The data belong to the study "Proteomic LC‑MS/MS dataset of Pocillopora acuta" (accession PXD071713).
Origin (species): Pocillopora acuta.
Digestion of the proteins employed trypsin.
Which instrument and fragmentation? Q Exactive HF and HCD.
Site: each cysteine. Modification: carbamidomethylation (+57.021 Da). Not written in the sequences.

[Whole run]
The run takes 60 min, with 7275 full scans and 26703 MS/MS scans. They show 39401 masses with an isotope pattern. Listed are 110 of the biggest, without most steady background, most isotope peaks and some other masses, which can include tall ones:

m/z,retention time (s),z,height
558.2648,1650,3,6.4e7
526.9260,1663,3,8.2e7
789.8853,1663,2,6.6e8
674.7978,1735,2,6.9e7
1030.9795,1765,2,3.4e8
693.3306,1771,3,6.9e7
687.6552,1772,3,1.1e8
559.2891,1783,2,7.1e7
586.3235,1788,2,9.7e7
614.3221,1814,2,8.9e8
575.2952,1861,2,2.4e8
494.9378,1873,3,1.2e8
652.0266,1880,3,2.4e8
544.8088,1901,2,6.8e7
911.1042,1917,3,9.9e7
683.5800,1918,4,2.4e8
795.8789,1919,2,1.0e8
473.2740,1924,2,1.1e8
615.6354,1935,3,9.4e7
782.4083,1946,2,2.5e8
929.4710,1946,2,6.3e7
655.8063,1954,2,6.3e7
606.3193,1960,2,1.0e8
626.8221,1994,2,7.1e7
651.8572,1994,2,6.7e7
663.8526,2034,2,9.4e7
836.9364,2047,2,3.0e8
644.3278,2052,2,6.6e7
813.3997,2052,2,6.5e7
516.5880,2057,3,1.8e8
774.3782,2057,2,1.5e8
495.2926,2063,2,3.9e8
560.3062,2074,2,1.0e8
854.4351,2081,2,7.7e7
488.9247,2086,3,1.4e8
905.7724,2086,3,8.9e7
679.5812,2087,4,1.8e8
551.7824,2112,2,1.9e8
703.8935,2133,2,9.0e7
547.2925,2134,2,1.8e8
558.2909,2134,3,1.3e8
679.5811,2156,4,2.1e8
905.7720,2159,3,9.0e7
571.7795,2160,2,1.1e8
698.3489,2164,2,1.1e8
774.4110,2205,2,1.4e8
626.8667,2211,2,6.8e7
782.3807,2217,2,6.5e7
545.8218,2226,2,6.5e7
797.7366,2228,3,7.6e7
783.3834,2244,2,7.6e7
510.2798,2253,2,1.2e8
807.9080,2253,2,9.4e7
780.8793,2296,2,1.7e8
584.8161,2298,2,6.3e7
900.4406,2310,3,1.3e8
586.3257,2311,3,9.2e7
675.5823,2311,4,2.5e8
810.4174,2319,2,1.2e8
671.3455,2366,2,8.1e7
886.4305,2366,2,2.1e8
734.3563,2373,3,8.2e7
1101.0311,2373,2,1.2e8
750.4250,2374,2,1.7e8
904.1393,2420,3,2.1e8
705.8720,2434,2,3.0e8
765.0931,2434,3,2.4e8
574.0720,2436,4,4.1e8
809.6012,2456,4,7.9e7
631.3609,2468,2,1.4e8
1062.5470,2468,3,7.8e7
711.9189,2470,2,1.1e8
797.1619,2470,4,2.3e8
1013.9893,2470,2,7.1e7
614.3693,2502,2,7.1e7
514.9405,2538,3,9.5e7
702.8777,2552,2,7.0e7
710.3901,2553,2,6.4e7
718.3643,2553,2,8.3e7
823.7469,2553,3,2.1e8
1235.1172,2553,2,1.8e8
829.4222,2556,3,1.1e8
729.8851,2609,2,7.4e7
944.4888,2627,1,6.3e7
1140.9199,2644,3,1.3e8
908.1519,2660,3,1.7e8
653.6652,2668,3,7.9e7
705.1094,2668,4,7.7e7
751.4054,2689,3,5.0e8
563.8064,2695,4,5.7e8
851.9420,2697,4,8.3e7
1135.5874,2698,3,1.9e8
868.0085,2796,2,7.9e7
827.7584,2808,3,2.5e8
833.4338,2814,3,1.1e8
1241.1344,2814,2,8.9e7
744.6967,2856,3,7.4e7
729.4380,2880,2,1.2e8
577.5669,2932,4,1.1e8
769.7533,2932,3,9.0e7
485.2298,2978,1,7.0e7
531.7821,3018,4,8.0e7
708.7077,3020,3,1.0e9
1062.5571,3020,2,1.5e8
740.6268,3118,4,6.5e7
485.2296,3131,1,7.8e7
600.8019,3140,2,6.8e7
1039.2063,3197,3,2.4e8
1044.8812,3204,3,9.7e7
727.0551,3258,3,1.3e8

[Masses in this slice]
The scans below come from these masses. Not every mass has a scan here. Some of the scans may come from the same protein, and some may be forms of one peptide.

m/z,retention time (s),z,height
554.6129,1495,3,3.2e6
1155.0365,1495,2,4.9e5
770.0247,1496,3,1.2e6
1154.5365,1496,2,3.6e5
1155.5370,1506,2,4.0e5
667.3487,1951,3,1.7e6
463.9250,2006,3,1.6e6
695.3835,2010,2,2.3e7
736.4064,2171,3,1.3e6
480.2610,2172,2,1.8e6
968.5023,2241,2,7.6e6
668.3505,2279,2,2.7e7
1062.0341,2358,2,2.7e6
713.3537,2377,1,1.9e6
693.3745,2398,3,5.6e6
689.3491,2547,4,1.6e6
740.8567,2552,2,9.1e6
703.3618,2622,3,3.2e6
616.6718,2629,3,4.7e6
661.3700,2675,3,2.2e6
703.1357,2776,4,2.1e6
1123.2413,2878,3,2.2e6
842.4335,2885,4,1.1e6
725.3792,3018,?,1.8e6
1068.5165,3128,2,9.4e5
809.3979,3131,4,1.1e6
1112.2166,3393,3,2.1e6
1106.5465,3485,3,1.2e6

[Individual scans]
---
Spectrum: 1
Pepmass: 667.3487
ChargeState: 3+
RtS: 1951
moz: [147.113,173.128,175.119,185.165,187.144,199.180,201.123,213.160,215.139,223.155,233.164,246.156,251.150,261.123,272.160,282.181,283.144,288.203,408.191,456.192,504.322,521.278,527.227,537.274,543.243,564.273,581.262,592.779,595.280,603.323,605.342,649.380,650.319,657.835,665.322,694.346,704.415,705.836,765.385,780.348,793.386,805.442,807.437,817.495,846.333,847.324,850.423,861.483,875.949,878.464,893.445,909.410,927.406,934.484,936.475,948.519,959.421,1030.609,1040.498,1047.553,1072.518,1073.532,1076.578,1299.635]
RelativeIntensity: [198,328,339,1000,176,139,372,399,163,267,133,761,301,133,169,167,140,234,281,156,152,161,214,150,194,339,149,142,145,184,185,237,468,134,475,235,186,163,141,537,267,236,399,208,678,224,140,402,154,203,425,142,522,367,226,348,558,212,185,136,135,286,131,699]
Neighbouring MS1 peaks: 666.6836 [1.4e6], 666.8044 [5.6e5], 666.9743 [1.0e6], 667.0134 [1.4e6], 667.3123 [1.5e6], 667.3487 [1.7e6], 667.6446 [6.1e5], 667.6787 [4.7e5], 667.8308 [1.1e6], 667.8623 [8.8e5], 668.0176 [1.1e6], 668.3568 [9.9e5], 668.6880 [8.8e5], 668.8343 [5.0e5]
Annotated peaks: 175.119: y1 +R, 246.156: y2 +A, 807.437: y7, 936.475: y8 +E, 1073.532: y9 +H, 537.274: y9++, 1299.635: y11 +PE, 650.319: y11++, 793.386: y14++ +ASQ, 893.445: y16++ +SL, 213.160: b2 +LV, 705.836: y12-NH3++, 282.181: b3-H2O, 185.165: a2, 272.160: SLA internal
Interpretation: LVSLASQPEHESFVLDAR with an M+2 precursor [fairly confident, 90%]
From: Uncharacterized protein (pdam_00000941, A0A3M6T6G9, Pocillopora damicornis)

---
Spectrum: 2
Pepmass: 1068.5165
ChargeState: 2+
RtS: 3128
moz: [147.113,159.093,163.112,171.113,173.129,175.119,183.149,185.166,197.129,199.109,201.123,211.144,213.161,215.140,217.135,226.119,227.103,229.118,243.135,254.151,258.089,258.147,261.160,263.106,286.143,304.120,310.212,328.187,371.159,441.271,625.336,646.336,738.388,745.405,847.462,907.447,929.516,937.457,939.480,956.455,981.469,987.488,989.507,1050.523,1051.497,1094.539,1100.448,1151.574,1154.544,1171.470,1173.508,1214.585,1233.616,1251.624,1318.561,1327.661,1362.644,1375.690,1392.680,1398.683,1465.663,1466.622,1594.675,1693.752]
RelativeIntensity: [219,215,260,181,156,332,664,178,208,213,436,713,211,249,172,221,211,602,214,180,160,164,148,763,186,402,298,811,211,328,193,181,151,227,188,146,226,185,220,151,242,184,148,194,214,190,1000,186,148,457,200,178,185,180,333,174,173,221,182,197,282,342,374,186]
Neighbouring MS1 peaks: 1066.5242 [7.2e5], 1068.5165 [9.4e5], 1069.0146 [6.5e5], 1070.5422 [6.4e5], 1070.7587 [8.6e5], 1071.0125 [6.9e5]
Annotated peaks: 175.119: y1 +R, 1100.448: y8, 1171.470: y9 +A, 1318.561: y10 +F, 1594.675: y12 +EF, 1693.752: y13 +V, 229.118: b2 +DL, 328.187: b3 +V, 441.271: b4 +L, 201.123: a2, 159.093: Imm-W
Interpretation: DLVLVEFFAPWCGHCQR with an M+2 precursor [fairly confident, 90%]
From: protein disulfide-isomerase (PMEA_00025011, A0AAU9XK22, Pocillopora meandrina)

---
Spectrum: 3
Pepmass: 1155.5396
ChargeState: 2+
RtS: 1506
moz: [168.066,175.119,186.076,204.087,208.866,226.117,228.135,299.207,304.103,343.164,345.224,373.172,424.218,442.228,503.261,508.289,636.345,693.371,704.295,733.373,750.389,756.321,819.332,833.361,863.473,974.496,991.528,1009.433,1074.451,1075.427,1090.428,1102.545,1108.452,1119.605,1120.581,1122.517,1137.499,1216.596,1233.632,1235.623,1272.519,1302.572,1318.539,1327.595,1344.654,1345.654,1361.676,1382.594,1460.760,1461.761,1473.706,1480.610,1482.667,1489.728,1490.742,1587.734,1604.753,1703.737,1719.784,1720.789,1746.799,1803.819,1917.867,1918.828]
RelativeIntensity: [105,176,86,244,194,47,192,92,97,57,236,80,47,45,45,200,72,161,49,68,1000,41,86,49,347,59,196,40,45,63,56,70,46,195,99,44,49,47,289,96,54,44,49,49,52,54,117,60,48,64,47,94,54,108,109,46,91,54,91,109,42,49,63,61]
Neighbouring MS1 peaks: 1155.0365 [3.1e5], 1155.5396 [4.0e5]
Annotated peaks: 175.119: y1 +R, 345.224: y3 +GI, 508.289: y4 +Y, 636.345: y5 +Q, 693.371: y6 +G, 750.389: y7 +G, 863.473: y8 +I, 991.528: y9 +Q, 1119.605: y10 +Q, 1233.632: y11 +N, 1361.676: y12 +Q, 1489.728: y13 +Q, 1604.753: y14 +D, 1719.784: y15 +D, 228.135: b3 +VGA, 442.228: b5 +VD, 704.295: b7 +M[Oxidation]D, 819.332: b8 +D, 1075.427: b10 +QQ, 733.373: y7-NH3, 974.496: y9-NH3, 1102.545: y10-NH3, 1216.596: y11-NH3, 1344.654: y12-NH3, 1587.734: y14-NH3, 1917.867: y17-CH4SO, 424.218: b5-H2O, 1345.654: y12-NH3 isotope, 1490.742: y13 isotope, 1720.789: y15 isotope
Interpretation: VGAVDM[Oxidation]DDQQNQQIGGQYGIR with an M+2 precursor [confident, 98%]
From: protein disulfide-isomerase (PMEA_00025011, A0AAU9XK22, Pocillopora meandrina)

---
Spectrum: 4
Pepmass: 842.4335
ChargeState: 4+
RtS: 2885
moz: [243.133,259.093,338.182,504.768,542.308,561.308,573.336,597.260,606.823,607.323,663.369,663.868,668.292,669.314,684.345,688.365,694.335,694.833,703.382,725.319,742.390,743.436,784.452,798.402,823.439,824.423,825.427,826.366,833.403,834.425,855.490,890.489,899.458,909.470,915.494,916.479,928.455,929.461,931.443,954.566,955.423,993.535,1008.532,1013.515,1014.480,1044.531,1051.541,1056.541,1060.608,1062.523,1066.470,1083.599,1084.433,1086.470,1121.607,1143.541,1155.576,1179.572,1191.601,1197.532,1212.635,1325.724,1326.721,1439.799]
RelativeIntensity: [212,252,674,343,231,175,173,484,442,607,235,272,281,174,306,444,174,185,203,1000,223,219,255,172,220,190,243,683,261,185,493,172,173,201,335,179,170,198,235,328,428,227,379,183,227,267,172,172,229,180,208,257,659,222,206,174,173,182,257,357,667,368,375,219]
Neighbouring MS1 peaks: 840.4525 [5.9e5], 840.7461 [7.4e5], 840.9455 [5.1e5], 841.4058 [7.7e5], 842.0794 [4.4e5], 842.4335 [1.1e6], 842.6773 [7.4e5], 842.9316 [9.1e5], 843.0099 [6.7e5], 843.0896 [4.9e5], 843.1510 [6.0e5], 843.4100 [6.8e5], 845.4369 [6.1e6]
Annotated peaks: 573.336: y5, 688.365: y6 +D, 915.494: y8 +NL, 1044.531: y9 +E, 1191.601: y10 +F, 826.366: y14++, 931.443: y16++ +PI, 684.345: b6, 909.470: b8 +PQ, 1008.532: b9 +V, 504.768: b9++, 1121.607: b10 +I, 561.308: b10++, 703.382: b13++ +LNG
Interpretation: TGFHQLPQVILNGVPIDSEEFENLDEAVVR with an M+1 precursor [fairly confident, 85%]
From: Uncharacterized protein (pdam_00000941, A0A3M6T6G9, Pocillopora damicornis)

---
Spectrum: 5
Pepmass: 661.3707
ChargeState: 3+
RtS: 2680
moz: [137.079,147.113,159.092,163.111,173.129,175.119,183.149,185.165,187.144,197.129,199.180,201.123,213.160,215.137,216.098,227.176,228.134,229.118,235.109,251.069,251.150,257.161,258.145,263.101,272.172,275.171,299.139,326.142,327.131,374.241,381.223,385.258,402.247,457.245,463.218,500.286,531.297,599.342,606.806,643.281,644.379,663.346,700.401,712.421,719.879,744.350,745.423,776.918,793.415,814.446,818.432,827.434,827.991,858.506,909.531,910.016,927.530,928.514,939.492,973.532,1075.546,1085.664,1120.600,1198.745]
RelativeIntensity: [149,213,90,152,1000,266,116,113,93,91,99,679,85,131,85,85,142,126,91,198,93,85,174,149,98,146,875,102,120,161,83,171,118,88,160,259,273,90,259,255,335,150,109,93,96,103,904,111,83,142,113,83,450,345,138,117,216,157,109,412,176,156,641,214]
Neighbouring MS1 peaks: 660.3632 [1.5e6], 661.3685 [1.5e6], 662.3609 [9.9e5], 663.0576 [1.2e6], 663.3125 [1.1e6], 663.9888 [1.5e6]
Annotated peaks: 147.113: y1 +K, 275.171: y2 +Q, 374.241: y3 +V, 1085.664: y9, 1198.745: y10 +I, 827.991: y15++, 909.531: y16++ +Y, 327.131: b2 +YY, 257.161: y2-H2O, 258.145: y2-NH3, 712.421: y6-NH3, 299.139: a2, 216.098: GGT internal
Interpretation: YYGGTQIIDKIELLVQK with an M+1 precursor [fairly confident, 90%]
From: glycine hydroxymethyltransferase (pdam_00009838, A0A3M6TLV4, Pocillopora damicornis)

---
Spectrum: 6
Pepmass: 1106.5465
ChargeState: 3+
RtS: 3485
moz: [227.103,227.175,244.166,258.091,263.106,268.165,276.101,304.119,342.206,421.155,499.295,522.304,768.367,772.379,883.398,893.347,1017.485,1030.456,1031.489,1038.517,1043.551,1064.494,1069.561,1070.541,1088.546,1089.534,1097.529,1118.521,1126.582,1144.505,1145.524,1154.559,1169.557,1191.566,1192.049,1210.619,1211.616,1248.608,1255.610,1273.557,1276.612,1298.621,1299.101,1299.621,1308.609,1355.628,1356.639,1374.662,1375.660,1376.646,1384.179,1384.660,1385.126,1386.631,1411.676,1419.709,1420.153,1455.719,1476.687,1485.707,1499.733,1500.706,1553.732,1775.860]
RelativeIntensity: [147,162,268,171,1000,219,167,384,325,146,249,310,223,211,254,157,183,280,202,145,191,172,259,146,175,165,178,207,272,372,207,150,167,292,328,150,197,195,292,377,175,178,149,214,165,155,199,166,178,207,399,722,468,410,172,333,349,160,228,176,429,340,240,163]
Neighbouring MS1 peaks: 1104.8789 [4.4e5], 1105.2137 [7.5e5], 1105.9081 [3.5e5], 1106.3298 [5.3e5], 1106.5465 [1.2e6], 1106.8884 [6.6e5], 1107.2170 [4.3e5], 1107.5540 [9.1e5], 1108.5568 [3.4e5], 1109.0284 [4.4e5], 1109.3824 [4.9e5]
Annotated peaks: 522.304: y4, 768.367: y6 +MD, 883.398: y7 +D, 1030.456: y8 +F, 1144.505: y9 +N, 1273.557: y10 +E, 1386.631: y11 +L, 1499.733: y12 +L, 1191.566: y19++, 1298.621: y21++ +TL, 1355.628: y22++ +N, 1375.660: y23-NH3++, 268.165: LGP internal
Interpretation: VLGPLAGNTLFTEDDFKLLENFDMDLYAR [fairly confident, 90%]
From: Uncharacterized protein (pdam_00000941, A0A3M6T6G9, Pocillopora damicornis)

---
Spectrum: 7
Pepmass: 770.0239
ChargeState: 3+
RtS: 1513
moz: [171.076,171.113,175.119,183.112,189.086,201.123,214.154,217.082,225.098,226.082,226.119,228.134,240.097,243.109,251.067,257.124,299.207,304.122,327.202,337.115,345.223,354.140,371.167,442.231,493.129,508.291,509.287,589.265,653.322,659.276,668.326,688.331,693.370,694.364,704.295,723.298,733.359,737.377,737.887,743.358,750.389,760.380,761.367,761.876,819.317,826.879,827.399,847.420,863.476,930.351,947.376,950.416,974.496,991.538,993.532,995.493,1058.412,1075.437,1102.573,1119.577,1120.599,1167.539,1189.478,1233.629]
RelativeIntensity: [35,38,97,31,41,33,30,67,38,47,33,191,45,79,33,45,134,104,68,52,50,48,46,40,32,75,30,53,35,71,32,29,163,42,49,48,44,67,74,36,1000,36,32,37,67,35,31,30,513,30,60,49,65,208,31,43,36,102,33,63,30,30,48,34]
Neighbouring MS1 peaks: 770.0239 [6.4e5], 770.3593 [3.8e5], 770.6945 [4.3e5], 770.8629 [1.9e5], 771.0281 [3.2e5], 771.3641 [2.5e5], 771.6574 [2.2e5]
Annotated peaks: 175.119: y1 +R, 345.223: y3 +GI, 508.291: y4 +Y, 693.370: y6 +GQ, 750.389: y7 +G, 863.476: y8 +I, 991.538: y9 +Q, 1119.577: y10 +Q, 1233.629: y11 +N, 228.134: b3 +VGA, 327.202: b4 +V, 442.231: b5 +D, 589.265: b6 +M[Oxidation], 704.295: b7 +D, 819.317: b8 +D, 947.376: b9 +Q, 1075.437: b10 +Q, 1189.478: b11 +N, 733.359: y7-NH3, 974.496: y9-NH3, 1102.573: y10-NH3, 930.351: b9-NH3, 1058.412: b10-NH3, 299.207: a4, 171.113: AV internal, 243.109: QN internal, 257.124: QQ internal, 371.167: QQN internal
Interpretation: VGAVDM[Oxidation]DDQQNQQIGGQYGIR [confident, 99%]
From: protein disulfide-isomerase (PMEA_00025011, A0AAU9XK22, Pocillopora meandrina)

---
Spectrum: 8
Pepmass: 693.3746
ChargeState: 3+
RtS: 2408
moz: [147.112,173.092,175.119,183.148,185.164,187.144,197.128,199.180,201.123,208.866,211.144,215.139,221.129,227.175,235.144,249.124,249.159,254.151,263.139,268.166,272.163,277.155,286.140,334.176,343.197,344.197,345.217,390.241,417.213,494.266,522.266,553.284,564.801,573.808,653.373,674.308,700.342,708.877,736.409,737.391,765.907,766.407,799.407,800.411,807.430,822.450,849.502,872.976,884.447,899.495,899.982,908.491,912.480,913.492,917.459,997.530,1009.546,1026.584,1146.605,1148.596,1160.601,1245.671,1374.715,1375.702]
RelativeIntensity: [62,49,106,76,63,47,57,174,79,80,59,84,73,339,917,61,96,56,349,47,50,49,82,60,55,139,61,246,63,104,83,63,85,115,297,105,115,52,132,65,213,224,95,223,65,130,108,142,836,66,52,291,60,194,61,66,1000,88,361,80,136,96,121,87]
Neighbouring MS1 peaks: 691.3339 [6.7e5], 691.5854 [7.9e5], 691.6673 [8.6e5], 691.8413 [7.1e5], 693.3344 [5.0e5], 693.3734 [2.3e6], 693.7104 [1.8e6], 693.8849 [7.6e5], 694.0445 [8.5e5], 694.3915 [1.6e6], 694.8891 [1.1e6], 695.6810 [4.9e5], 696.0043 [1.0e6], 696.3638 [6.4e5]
Annotated peaks: 175.119: y1 +R, 700.342: y5, 799.407: y6 +V, 1009.546: y8 +PL, 1146.605: y9 +H, 573.808: y9++, 1245.671: y10 +V, 1374.715: y11 +E, 737.391: y12++ +V, 765.907: y13++ +G, 822.450: y14++ +L, 872.976: y15++ +T, 908.491: y16++ +A, 263.139: b2 +YV, 334.176: b3 +A, 564.801: y9-H2O++, 899.982: y16-NH3++, 417.213: b4-H2O, 235.144: a2, 173.092: AT internal, 183.148: PL-CO internal, 187.144: TL-CO internal, 197.128: TL-H2O internal, 211.144: PL internal, 215.139: TL internal, 254.151: VAT-H2O internal, 272.163: VAT internal, 286.140: GVE internal, 343.197: ATLG internal, 766.407: y13++ isotope
Interpretation: YVATLGVEVHPLVFYTNR [confident, 99%]
From: GTP-binding nuclear protein (pdam_00006618, A0A3M6T8V8, Pocillopora damicornis)

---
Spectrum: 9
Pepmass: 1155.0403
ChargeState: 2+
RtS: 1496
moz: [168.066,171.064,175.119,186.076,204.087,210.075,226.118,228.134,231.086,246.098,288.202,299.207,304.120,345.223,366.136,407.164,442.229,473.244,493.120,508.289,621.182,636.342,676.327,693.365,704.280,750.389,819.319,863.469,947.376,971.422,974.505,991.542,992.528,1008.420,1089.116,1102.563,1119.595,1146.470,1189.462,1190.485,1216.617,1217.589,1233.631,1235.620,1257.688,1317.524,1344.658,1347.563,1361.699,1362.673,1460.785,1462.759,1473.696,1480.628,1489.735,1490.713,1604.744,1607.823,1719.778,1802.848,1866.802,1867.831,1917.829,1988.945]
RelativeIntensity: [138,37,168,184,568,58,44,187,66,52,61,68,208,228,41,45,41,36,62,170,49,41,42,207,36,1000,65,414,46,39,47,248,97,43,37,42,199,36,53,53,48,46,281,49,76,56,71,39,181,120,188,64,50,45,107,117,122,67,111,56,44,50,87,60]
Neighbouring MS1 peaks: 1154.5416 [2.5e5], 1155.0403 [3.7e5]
Annotated peaks: 175.119: y1 +R, 288.202: y2 +I, 345.223: y3 +G, 508.289: y4 +Y, 636.342: y5 +Q, 693.365: y6 +G, 750.389: y7 +G, 863.469: y8 +I, 991.542: y9 +Q, 1119.595: y10 +Q, 1233.631: y11 +N, 1361.699: y12 +Q, 1489.735: y13 +Q, 1719.778: y15 +DD, 228.134: b3 +VGA, 442.229: b5 +VD, 704.280: b7 +M[Oxidation]D, 819.319: b8 +D, 947.376: b9 +Q, 1189.462: b11 +QN, 1317.524: b12 +Q, 974.505: y9-NH3, 1102.563: y10-NH3, 1216.617: y11-NH3, 1344.658: y12-NH3, 1802.848: y16-CH4SO, 493.120: DM[Oxidation]DD internal
Interpretation: VGAVDM[Oxidation]DDQQNQQIGGQYGIR with an M+1 precursor [confident, 99%]
From: protein disulfide-isomerase (PMEA_00025011, A0AAU9XK22, Pocillopora meandrina)

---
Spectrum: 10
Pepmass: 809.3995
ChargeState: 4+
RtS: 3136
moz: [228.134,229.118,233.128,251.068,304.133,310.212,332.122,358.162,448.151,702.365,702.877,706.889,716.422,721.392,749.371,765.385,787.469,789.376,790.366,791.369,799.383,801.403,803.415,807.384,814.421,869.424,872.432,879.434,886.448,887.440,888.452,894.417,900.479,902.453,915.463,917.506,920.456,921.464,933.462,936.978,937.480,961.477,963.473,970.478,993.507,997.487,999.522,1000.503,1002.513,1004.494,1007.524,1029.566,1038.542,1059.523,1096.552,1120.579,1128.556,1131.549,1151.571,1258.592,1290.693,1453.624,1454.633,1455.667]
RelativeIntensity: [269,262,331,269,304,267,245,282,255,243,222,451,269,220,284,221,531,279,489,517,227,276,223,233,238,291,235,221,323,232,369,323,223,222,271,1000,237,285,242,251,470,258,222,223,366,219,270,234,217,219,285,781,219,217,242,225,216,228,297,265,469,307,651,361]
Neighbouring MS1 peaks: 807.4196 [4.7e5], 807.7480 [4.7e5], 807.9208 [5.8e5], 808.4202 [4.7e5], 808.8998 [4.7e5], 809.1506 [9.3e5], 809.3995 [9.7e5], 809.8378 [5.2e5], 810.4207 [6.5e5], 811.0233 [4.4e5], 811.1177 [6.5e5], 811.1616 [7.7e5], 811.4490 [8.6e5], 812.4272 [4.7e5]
Annotated peaks: nothing assigned
Interpretation: unassigned

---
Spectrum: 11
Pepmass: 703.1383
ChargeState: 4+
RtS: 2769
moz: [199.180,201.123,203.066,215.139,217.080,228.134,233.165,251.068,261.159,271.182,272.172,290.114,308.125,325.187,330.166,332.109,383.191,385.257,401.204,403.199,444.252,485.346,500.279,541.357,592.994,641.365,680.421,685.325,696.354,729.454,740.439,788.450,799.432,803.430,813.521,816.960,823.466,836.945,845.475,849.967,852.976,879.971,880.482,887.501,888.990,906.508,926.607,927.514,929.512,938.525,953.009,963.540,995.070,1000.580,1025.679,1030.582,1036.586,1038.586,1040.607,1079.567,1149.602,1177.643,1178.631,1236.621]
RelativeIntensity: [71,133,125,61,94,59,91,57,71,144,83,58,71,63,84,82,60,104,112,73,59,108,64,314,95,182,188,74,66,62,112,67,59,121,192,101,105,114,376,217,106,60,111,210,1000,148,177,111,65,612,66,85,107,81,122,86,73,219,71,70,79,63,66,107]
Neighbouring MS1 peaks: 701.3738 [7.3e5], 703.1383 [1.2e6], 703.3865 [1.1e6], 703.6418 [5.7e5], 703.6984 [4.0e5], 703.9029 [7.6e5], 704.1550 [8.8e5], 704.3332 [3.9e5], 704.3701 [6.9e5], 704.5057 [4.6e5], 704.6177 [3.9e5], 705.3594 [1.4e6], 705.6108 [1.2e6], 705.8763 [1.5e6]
Annotated peaks: 272.172: y2 +PR, 541.357: y4 +LR, 271.182: y4++, 680.421: y11++, 788.450: y13++ +TD, 816.960: y14++ +G, 845.475: y15++ +G, 888.990: y16++ +S, 592.994: y16+++, 938.525: y17++ +V, 995.070: y18++ +I, 1038.586: y19++ +S, 401.204: b4, 879.971: y16-H2O++, 880.482: y16-NH3++, 929.512: y17-H2O++, 383.191: b4-H2O, 201.123: SI internal, 215.139: LT internal, 217.080: TD internal, 290.114: GYS-H2O internal, 308.125: GYS internal, 330.166: LTD internal
Interpretation: ALTDLGYSIVSGGTDNHLLLLDLRPR [fairly confident, 90%]
From: glycine hydroxymethyltransferase (pdam_00009838, A0A3M6TLV4, Pocillopora damicornis)

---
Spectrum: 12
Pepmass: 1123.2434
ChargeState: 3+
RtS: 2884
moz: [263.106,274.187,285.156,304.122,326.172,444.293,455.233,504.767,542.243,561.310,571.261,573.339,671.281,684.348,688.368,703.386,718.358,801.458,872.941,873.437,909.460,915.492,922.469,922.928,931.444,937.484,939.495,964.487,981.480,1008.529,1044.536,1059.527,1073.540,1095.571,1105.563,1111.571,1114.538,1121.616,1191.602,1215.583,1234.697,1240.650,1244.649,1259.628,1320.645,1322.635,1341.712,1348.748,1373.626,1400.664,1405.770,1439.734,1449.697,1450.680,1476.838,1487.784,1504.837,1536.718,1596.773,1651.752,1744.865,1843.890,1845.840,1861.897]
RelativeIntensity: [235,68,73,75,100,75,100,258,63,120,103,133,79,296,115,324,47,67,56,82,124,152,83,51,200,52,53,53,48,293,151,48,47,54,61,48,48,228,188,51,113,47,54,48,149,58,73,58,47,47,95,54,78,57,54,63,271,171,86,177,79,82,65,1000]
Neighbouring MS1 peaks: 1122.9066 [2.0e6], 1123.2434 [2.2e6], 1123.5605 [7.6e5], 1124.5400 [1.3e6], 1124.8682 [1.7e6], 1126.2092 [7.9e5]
Annotated peaks: 274.187: y2 +VR, 444.293: y4 +AV, 573.339: y5 +E, 688.368: y6 +D, 801.458: y7 +L, 915.492: y8 +N, 1044.536: y9 +E, 1191.602: y10 +F, 1320.645: y11 +E, 1449.697: y12 +E, 1536.718: y13 +S, 1651.752: y14 +D, 1861.897: y16 +PI, 931.444: y16++, 571.261: b5, 684.348: b6 +L, 909.460: b8 +PQ, 455.233: b8++, 1008.529: b9 +V, 504.767: b9++, 1121.616: b10 +I, 561.310: b10++, 1234.697: b11 +L, 1348.748: b12 +N, 1405.770: b13 +G, 703.386: b13++, 1504.837: b14 +V, 1843.890: y16-H2O, 922.928: y16-NH3++, 1114.538: y20-NH3++, 1487.784: b14-NH3, 1476.838: a14, 285.156: LNG internal, 326.172: PID internal, 542.243: PIDSE internal
Interpretation: TGFHQLPQVILNGVPIDSEEFENLDEAVVR with an M+2 precursor [confident, 99%]
From: Uncharacterized protein (pdam_00000941, A0A3M6T6G9, Pocillopora damicornis)

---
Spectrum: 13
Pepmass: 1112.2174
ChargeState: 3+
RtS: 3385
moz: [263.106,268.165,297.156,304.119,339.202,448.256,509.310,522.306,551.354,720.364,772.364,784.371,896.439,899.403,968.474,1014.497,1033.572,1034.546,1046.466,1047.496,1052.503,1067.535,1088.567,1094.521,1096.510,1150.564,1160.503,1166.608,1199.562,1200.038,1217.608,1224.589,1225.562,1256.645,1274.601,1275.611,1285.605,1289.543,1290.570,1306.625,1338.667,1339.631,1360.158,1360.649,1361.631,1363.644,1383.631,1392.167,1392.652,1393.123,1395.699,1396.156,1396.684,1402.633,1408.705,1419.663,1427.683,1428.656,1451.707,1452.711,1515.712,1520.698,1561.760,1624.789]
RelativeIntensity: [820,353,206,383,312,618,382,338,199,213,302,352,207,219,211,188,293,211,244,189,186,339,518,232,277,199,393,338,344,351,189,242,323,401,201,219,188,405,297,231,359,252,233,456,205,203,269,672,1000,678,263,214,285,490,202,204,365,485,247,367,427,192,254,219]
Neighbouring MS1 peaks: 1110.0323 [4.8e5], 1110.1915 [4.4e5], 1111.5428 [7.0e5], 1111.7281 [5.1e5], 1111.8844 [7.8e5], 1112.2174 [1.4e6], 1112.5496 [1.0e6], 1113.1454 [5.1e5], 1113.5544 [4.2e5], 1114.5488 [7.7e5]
Annotated peaks: 522.306: y4, 784.371: y6 +M[Oxidation]D, 899.403: y7 +D, 1046.466: y8 +F, 1160.503: y9 +N, 1289.543: y10 +E, 1402.633: y11 +L, 1515.712: y12 +L, 1199.562: y19++, 1306.625: y21++ +TL, 1363.644: y22++ +N, 1392.167: y23++ +G, 1427.683: y24++ +A, 551.354: b6, 1096.510: y9-CH4SO, 1225.562: y10-CH4SO, 1360.158: y23-CH4SO++, 1383.631: y23-NH3++, 268.165: LGP internal, 339.202: GPLA internal, 1360.649: y23-CH4SO++ isotope
Interpretation: VLGPLAGNTLFTEDDFKLLENFDM[Oxidation]DLYAR with an M+1 precursor [fairly confident, 90%]
From: Uncharacterized protein (pdam_00000941, A0A3M6T6G9, Pocillopora damicornis)

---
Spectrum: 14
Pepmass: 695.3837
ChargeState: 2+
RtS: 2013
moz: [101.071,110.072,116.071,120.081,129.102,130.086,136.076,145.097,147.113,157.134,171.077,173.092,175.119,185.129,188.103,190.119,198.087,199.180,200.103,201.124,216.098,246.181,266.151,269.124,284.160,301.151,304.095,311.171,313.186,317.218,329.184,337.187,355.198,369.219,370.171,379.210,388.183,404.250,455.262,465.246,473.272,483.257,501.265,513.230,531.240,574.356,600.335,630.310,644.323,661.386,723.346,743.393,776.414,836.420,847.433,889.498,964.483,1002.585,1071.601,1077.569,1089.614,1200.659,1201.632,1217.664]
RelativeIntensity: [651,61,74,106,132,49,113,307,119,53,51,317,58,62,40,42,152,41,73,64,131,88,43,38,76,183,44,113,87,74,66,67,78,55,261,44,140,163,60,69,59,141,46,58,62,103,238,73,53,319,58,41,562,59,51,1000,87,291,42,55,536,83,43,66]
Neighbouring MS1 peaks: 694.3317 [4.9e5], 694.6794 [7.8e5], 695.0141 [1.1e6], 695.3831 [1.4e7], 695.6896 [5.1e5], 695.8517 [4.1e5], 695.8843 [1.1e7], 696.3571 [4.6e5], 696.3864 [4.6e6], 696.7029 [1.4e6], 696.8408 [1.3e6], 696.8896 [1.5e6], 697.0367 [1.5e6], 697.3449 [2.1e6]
Annotated peaks: 147.113: y1 +K, 246.181: y2 +V, 317.218: y3 +A, 404.250: y4 +S, 574.356: y6 +GL, 661.386: y7 +S, 776.414: y8 +D, 889.498: y9 +I, 1002.585: y10 +I, 1089.614: y11 +S, 1217.664: y12 +Q, 173.092: b2 +TA, 301.151: b3 +Q, 388.183: b4 +S, 501.265: b5 +I, 129.102: y1-H2O, 130.086: y1-NH3, 1071.601: y11-H2O, 600.335: y12-H2O++, 370.171: b4-H2O, 483.257: b5-H2O, 145.097: a2, 473.272: a5, 188.103: QS-CO internal, 198.087: QS-H2O internal, 200.103: AQ internal, 201.124: SI internal, 216.098: QS internal, 311.171: QSI-H2O internal, 329.184: QSI internal, 101.071: Imm-Q
Interpretation: TAQSIIDSGLSAVK [confident, 99%]
From: protein disulfide-isomerase (PMEA_00025011, A0AAU9XK22, Pocillopora meandrina)

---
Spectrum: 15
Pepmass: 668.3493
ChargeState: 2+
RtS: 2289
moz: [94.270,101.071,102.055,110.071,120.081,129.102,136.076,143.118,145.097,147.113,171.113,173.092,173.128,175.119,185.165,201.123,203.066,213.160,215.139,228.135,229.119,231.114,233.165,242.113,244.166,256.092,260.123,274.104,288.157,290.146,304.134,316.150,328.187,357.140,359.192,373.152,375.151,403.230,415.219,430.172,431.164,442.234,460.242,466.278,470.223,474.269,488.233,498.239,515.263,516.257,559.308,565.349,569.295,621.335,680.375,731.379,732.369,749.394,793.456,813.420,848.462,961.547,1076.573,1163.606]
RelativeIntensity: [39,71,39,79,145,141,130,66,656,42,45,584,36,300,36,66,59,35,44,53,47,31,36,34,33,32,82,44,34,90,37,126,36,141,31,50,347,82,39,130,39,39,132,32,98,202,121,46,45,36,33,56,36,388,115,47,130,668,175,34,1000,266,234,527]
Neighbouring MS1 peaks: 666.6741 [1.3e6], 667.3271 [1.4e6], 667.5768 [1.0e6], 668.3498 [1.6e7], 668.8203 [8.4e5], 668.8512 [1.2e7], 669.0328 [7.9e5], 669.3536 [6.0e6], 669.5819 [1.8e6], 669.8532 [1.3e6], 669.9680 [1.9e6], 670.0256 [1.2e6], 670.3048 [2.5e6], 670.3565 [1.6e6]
Annotated peaks: 175.119: y1 +R, 290.146: y2 +D, 403.230: y3 +L, 474.269: y4 +A, 621.335: y5 +F, 749.394: y6 +Q, 848.462: y7 +V, 961.547: y8 +I, 1076.573: y9 +D, 1163.606: y10 +S, 173.092: b2 +TA, 260.123: b3 +S, 375.151: b4 +D, 488.233: b5 +I, 731.379: y6-H2O, 732.369: y6-NH3, 242.113: b3-H2O, 357.140: b4-H2O, 470.223: b5-H2O, 569.295: b6-H2O, 145.097: a2, 460.242: a5, 185.165: IV-CO internal, 201.123: DI-CO internal, 203.066: SD internal, 213.160: IV internal, 228.135: VQ internal, 229.119: DI internal, 256.092: ASD-H2O internal, 274.104: ASD internal, 316.150: SDI internal, 328.187: DIV internal, 415.219: SDIV internal, 101.071: Imm-Q, 120.081: Imm-F
Interpretation: TASDIVQFALDR [confident, 99%]
From: protein disulfide-isomerase (PMEA_00025011, A0AAU9XK22, Pocillopora meandrina)

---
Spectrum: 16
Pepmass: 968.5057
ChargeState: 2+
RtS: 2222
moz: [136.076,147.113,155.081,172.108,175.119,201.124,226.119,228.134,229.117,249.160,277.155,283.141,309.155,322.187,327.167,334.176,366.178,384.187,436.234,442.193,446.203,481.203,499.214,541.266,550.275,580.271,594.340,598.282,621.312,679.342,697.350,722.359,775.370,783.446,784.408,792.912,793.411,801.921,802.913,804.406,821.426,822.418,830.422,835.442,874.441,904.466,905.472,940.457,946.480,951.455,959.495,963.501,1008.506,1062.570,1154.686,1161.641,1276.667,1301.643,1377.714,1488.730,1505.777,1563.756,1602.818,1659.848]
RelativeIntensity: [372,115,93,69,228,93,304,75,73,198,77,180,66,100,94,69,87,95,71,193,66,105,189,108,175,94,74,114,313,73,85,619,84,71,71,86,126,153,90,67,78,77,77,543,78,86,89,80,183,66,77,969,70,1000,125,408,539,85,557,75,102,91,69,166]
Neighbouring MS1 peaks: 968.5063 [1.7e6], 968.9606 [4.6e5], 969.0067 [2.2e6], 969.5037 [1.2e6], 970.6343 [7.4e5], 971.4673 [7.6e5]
Annotated peaks: 175.119: y1 +R, 322.187: y2 +F, 436.234: y3 +N, 550.275: y4 +N, 621.312: y5 +A, 722.359: y6 +T, 835.442: y7 +L, 963.501: y8 +Q, 1062.570: y9 +V, 1161.641: y10 +V, 1276.667: y11 +D, 1377.714: y12 +T, 1505.777: y13 +Q, 1602.818: y14 +P, 801.921: y14++, 1659.848: y15 +G, 830.422: y15++, 277.155: b2 +LY, 334.176: b3 +G, 775.370: b7, 874.441: b8 +V, 946.480: y8-NH3, 1488.730: y13-NH3, 792.912: y14-H2O++, 793.411: y14-NH3++, 821.426: y15-H2O++, 249.160: a2, 959.495: prec-H2O++, 155.081: GP internal, 226.119: PQ internal, 228.134: VQ internal, 283.141: GPQ internal, 309.155: PQT-H2O internal, 327.167: PQT internal, 384.187: GPQT internal, 442.193: PQTD internal, 446.203: YGPQ internal, 541.266: PQTDV internal, 136.076: Imm-Y
Interpretation: LYGPQTDVVQLTANNFR [confident, 99%]
From: protein disulfide-isomerase (PMEA_00025011, A0AAU9XK22, Pocillopora meandrina)

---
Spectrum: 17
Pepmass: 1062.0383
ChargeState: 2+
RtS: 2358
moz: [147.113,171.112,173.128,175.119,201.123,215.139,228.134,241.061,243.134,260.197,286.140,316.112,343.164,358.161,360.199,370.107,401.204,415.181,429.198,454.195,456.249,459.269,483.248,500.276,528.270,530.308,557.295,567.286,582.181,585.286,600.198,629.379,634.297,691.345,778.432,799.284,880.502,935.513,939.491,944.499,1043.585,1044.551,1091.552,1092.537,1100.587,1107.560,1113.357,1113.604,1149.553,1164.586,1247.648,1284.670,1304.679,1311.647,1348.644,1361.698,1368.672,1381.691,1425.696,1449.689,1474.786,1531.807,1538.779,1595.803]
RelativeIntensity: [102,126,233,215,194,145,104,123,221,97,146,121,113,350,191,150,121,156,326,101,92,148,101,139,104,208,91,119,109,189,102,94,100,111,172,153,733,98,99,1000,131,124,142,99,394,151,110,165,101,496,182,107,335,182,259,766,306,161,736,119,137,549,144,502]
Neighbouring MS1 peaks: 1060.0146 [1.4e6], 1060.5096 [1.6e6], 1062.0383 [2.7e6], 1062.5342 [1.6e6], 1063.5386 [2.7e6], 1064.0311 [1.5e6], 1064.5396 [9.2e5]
Annotated peaks: 175.119: y1 +R, 360.199: y3 +NA, 459.269: y4 +V, 530.308: y5 +A, 629.379: y6 +V, 944.499: y9 +PAM[Oxidation], 1107.560: y10 +Y, 1164.586: y11 +G, 1311.647: y12 +F, 1368.672: y13 +G, 1425.696: y14 +G, 1538.779: y15 +L, 1595.803: y16 +G, 243.134: b2 +LE, 358.161: b3 +D, 429.198: b4 +A, 528.270: b5 +V, 585.286: b6 +G, 880.502: y9-CH4SO, 1100.587: y11-CH4SO, 1247.648: y12-CH4SO, 1304.679: y13-CH4SO, 1361.698: y14-CH4SO, 1474.786: y15-CH4SO, 1531.807: y16-CH4SO, 215.139: a2, 401.204: a4, 557.295: a6, 171.112: AV internal, 228.134: AVG internal, 286.140: DAV internal, 316.112: EDA internal, 343.164: DAVG internal, 415.181: EDAV internal
Interpretation: LEDAVGLGGFGYPAM[Oxidation]VAVNAR [confident, 99%]
From: protein disulfide-isomerase (PMEA_00025011, A0AAU9XK22, Pocillopora meandrina)

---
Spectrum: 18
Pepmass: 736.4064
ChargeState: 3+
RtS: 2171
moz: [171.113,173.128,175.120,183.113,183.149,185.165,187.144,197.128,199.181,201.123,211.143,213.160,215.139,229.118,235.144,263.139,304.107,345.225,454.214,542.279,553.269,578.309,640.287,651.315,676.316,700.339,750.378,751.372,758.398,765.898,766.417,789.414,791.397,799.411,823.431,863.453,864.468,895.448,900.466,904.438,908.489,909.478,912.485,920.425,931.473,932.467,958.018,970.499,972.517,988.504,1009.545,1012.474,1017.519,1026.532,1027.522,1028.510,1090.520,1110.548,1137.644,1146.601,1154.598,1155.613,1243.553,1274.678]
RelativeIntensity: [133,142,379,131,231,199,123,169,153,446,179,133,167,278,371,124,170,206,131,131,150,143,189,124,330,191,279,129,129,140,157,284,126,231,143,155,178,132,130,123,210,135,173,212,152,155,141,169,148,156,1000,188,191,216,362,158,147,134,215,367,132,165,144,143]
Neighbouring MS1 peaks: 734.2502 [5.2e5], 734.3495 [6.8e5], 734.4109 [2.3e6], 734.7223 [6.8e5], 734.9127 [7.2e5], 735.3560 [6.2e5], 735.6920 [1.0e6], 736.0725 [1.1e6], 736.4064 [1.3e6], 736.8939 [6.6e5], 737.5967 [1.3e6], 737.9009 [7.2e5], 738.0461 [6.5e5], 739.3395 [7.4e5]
Annotated peaks: 175.120: y1 +R, 553.269: y4 +YTN, 700.339: y5 +F, 799.411: y6 +V, 912.485: y7 +L, 1009.545: y8 +P, 1146.601: y9 +H, 765.898: y13++, 908.489: y16++ +ATL, 958.018: y17++ +V, 864.468: y15-NH3++
Interpretation: KYVATLGVEVHPLVFYTNR with an M+1 precursor [confident, 99%]
From: GTP-binding nuclear protein (pdam_00006618, A0A3M6T8V8, Pocillopora damicornis)

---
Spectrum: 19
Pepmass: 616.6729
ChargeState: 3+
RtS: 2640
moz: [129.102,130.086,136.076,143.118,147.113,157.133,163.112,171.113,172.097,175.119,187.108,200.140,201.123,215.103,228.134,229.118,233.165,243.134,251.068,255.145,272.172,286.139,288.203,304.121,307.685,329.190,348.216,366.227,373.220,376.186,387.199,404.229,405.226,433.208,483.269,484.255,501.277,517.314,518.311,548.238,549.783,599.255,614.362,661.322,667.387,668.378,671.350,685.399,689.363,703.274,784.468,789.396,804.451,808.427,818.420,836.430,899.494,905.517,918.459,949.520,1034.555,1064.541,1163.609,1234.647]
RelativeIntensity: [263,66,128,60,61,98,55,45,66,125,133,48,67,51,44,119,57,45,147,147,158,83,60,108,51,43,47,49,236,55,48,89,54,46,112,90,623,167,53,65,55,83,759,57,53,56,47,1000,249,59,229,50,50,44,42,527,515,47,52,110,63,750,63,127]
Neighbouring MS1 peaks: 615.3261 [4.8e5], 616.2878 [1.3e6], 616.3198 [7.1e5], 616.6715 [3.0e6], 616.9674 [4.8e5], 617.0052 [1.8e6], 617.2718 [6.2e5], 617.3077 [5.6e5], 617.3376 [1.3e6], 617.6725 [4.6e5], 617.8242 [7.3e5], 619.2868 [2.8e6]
Annotated peaks: 175.119: y1 +R, 272.172: y2 +P, 373.220: y3 +T, 501.277: y4 +Q, 614.362: y5 +I, 307.685: y5++, 685.399: y6 +A, 784.468: y7 +V, 899.494: y8 +D, 404.229: b3 +KFQ, 517.314: b4 +I, 689.363: b6 +GD, 836.430: b7 +F, 949.520: b8 +I, 1064.541: b9 +D, 1163.609: b10 +V, 1234.647: b11 +A, 255.145: y2-NH3, 483.269: y4-H2O, 484.255: y4-NH3, 667.387: y6-H2O, 668.378: y6-NH3, 387.199: b3-NH3, 671.350: b6-H2O, 818.420: b7-H2O, 143.118: IG-CO internal, 171.113: IG internal, 187.108: DV-CO internal, 201.123: ID-CO internal, 215.103: DV internal, 229.118: ID internal, 286.139: IGD internal, 376.186: DFI internal, 433.208: IGDF internal
Interpretation: KFQIGDFIDVAIQTPR [confident, 99%]
From: 18 kDa Sin3-associated polypeptide (pdam_00013330, A0A3M6UPB1, Pocillopora damicornis)

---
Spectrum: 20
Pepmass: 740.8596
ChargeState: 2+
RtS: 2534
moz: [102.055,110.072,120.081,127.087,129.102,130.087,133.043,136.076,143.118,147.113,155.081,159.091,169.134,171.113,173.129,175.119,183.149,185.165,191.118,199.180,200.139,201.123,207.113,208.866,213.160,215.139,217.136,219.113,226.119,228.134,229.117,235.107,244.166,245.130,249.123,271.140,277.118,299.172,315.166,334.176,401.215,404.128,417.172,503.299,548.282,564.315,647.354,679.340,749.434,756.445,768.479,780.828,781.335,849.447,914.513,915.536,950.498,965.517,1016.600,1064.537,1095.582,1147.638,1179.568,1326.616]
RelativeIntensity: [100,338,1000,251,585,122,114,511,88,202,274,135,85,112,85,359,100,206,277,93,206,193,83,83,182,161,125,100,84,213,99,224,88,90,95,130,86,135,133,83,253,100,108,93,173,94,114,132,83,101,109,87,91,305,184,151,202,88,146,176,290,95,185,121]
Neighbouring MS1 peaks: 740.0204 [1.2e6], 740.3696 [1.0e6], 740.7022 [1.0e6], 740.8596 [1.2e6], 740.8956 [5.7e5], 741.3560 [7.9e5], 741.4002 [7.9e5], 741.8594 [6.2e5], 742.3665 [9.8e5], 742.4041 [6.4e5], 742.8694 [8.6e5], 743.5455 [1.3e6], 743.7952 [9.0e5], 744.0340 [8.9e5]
Annotated peaks: 175.119: y1 +R, 564.315: y4 +EFL, 679.340: y5 +D, 849.447: y7 +GI, 950.498: y8 +T, 1064.537: y9 +N, 1179.568: y10 +D, 155.081: b2 +GP, 417.172: b4 +FD, 127.087: a2, 102.055: Imm-E, 120.081: Imm-F
Interpretation: GPFDNTGIDEFLR [confident, 99%]
From: protein disulfide-isomerase (PMEA_00025011, A0AAU9XK22, Pocillopora meandrina)

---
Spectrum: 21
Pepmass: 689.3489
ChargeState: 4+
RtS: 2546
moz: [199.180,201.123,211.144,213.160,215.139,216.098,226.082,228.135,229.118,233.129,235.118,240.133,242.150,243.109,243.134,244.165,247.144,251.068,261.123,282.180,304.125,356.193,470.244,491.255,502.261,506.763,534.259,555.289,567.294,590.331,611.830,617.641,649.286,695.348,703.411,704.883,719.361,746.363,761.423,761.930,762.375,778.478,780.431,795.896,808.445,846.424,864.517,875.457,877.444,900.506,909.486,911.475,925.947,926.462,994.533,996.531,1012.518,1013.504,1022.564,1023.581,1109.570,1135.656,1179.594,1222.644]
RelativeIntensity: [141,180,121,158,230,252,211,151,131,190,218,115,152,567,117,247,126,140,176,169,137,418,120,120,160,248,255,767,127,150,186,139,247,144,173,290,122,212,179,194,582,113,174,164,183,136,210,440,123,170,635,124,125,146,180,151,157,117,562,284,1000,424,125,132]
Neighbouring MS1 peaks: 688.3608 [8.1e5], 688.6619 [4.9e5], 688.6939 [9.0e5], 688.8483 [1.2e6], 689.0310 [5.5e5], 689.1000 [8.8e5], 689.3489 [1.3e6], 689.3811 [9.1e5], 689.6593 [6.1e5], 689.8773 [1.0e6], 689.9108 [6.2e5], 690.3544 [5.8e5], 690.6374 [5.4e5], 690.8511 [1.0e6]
Annotated peaks: 534.259: y6, 649.286: y7 +D, 762.375: y8 +L, 875.457: y9 +I, 1012.518: y10 +H, 506.763: y10++, 1109.570: y11 +P, 555.289: y11++, 1222.644: y12 +L, 611.830: y12++, 704.883: y14++ +SV, 761.423: y15++ +I, 216.098: b2 +TN, 470.244: PICV internal, 761.930: y15++ isotope
Interpretation: TNCEEKPICVISVLPHILDSGASGR with an M+2 precursor [fairly confident, 85%]
From: protein disulfide-isomerase (PMEA_00025011, A0AAU9XK22, Pocillopora meandrina)

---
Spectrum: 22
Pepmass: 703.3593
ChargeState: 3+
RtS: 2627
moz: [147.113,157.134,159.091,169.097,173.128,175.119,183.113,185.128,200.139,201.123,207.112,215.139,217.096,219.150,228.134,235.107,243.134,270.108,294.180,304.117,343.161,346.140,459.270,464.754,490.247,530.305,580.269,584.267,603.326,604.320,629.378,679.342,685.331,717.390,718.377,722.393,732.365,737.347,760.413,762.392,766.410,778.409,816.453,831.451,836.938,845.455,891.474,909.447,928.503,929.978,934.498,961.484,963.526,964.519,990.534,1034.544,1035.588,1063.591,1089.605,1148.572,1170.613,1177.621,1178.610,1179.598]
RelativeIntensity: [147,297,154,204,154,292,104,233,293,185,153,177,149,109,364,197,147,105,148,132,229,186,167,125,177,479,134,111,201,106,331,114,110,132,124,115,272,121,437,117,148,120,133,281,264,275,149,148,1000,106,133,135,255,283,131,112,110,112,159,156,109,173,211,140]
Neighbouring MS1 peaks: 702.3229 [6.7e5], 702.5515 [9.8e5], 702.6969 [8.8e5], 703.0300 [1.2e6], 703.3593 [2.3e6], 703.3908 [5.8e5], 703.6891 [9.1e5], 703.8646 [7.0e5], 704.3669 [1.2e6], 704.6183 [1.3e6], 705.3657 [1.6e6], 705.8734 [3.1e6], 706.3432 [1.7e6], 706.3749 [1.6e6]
Annotated peaks: 175.119: y1 +R, 459.270: y4 +VNA, 530.305: y5 +A, 629.378: y6 +V, 760.413: y7 +M, 831.451: y8 +A, 928.503: y9 +P, 464.754: y9++, 243.134: b2 +LE, 215.139: a2, 228.134: AVG internal, 343.161: DAVG internal
Interpretation: LEDAVGLGGFGYPAMVAVNAR with an M+1 precursor [fairly confident, 90%]
From: protein disulfide-isomerase (PMEA_00025011, A0AAU9XK22, Pocillopora meandrina)

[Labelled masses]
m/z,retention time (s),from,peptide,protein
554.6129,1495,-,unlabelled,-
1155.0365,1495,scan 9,VGAVDM[Oxidation]DDQQNQQIGGQYGIR with an M+1 precursor,protein disulfide-isomerase (A0AAU9XK22)
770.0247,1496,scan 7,VGAVDM[Oxidation]DDQQNQQIGGQYGIR,protein disulfide-isomerase (A0AAU9XK22)
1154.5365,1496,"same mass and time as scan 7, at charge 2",VGAVDM[Oxidation]DDQQNQQIGGQYGIR,protein disulfide-isomerase (A0AAU9XK22)
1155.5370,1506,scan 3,VGAVDM[Oxidation]DDQQNQQIGGQYGIR with an M+2 precursor,protein disulfide-isomerase (A0AAU9XK22)
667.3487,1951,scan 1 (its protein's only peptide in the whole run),LVSLASQPEHESFVLDAR with an M+2 precursor,Uncharacterized protein (A0A3M6T6G9) (rests on one peptide)
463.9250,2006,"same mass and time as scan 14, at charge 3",TAQSIIDSGLSAVK,protein disulfide-isomerase (A0AAU9XK22)
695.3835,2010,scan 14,TAQSIIDSGLSAVK,protein disulfide-isomerase (A0AAU9XK22)
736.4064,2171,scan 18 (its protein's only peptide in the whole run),KYVATLGVEVHPLVFYTNR with an M+1 precursor,GTP-binding nuclear protein (A0A3M6T8V8) (rests on one peptide)
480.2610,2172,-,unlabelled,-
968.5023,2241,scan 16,LYGPQTDVVQLTANNFR,protein disulfide-isomerase (A0AAU9XK22)
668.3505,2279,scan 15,TASDIVQFALDR,protein disulfide-isomerase (A0AAU9XK22)
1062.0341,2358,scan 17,LEDAVGLGGFGYPAM[Oxidation]VAVNAR,protein disulfide-isomerase (A0AAU9XK22)
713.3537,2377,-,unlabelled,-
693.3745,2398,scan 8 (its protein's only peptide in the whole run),YVATLGVEVHPLVFYTNR,GTP-binding nuclear protein (A0A3M6T8V8) (rests on one peptide)
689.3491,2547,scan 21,TNCEEKPICVISVLPHILDSGASGR with an M+2 precursor,protein disulfide-isomerase (A0AAU9XK22)
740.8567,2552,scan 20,GPFDNTGIDEFLR,protein disulfide-isomerase (A0AAU9XK22)
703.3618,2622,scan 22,LEDAVGLGGFGYPAMVAVNAR with an M+1 precursor,protein disulfide-isomerase (A0AAU9XK22)
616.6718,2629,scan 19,KFQIGDFIDVAIQTPR,18 kDa Sin3-associated polypeptide (A0A3M6UPB1)
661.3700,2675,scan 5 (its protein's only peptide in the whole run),YYGGTQIIDKIELLVQK with an M+1 precursor,glycine hydroxymethyltransferase (A0A3M6TLV4) (rests on one peptide)
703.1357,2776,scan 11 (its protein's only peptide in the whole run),ALTDLGYSIVSGGTDNHLLLLDLRPR,glycine hydroxymethyltransferase (A0A3M6TLV4) (rests on one peptide)
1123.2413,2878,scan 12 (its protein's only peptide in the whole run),TGFHQLPQVILNGVPIDSEEFENLDEAVVR with an M+2 precursor,Uncharacterized protein (A0A3M6T6G9) (rests on one peptide)
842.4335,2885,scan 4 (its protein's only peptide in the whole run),TGFHQLPQVILNGVPIDSEEFENLDEAVVR with an M+1 precursor,Uncharacterized protein (A0A3M6T6G9) (rests on one peptide)
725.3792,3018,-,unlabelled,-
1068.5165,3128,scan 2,DLVLVEFFAPWCGHCQR with an M+2 precursor,protein disulfide-isomerase (A0AAU9XK22)
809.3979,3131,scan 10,unlabelled,-
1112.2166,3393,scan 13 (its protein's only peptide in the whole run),VLGPLAGNTLFTEDDFKLLENFDM[Oxidation]DLYAR with an M+1 precursor,Uncharacterized protein (A0A3M6T6G9) (rests on one peptide)
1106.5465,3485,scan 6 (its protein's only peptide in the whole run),VLGPLAGNTLFTEDDFKLLENFDMDLYAR,Uncharacterized protein (A0A3M6T6G9) (rests on one peptide)

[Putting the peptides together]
- Scans 1, 4, 6, 12 and 13: 3 peptides of Uncharacterized protein (pdam_00000941, A0A3M6T6G9, Pocillopora damicornis). These scans cover residues 462-479, 653-682 and 931-959 of its 1483 residues.
- Scans 2, 3, 7, 9, 14, 15, 16, 17, 20, 21 and 22: 8 peptides of protein disulfide-isomerase (PMEA_00025011, A0AAU9XK22, Pocillopora meandrina). These scans cover residues 19-35, 77-97, 120-133, 184-200, 262-273, 294-318, 350-370 and 379-391 of its 448 residues.
- Scans 5 and 11: 2 peptides of glycine hydroxymethyltransferase (pdam_00009838, A0A3M6TLV4, Pocillopora damicornis). These scans cover residues 100-116 and 347-372 of its 488 residues.
- Scans 8 and 18: 2 peptides of GTP-binding nuclear protein (pdam_00006618, A0A3M6T8V8, Pocillopora damicornis). These scans cover residues 39-57 of its 218 residues.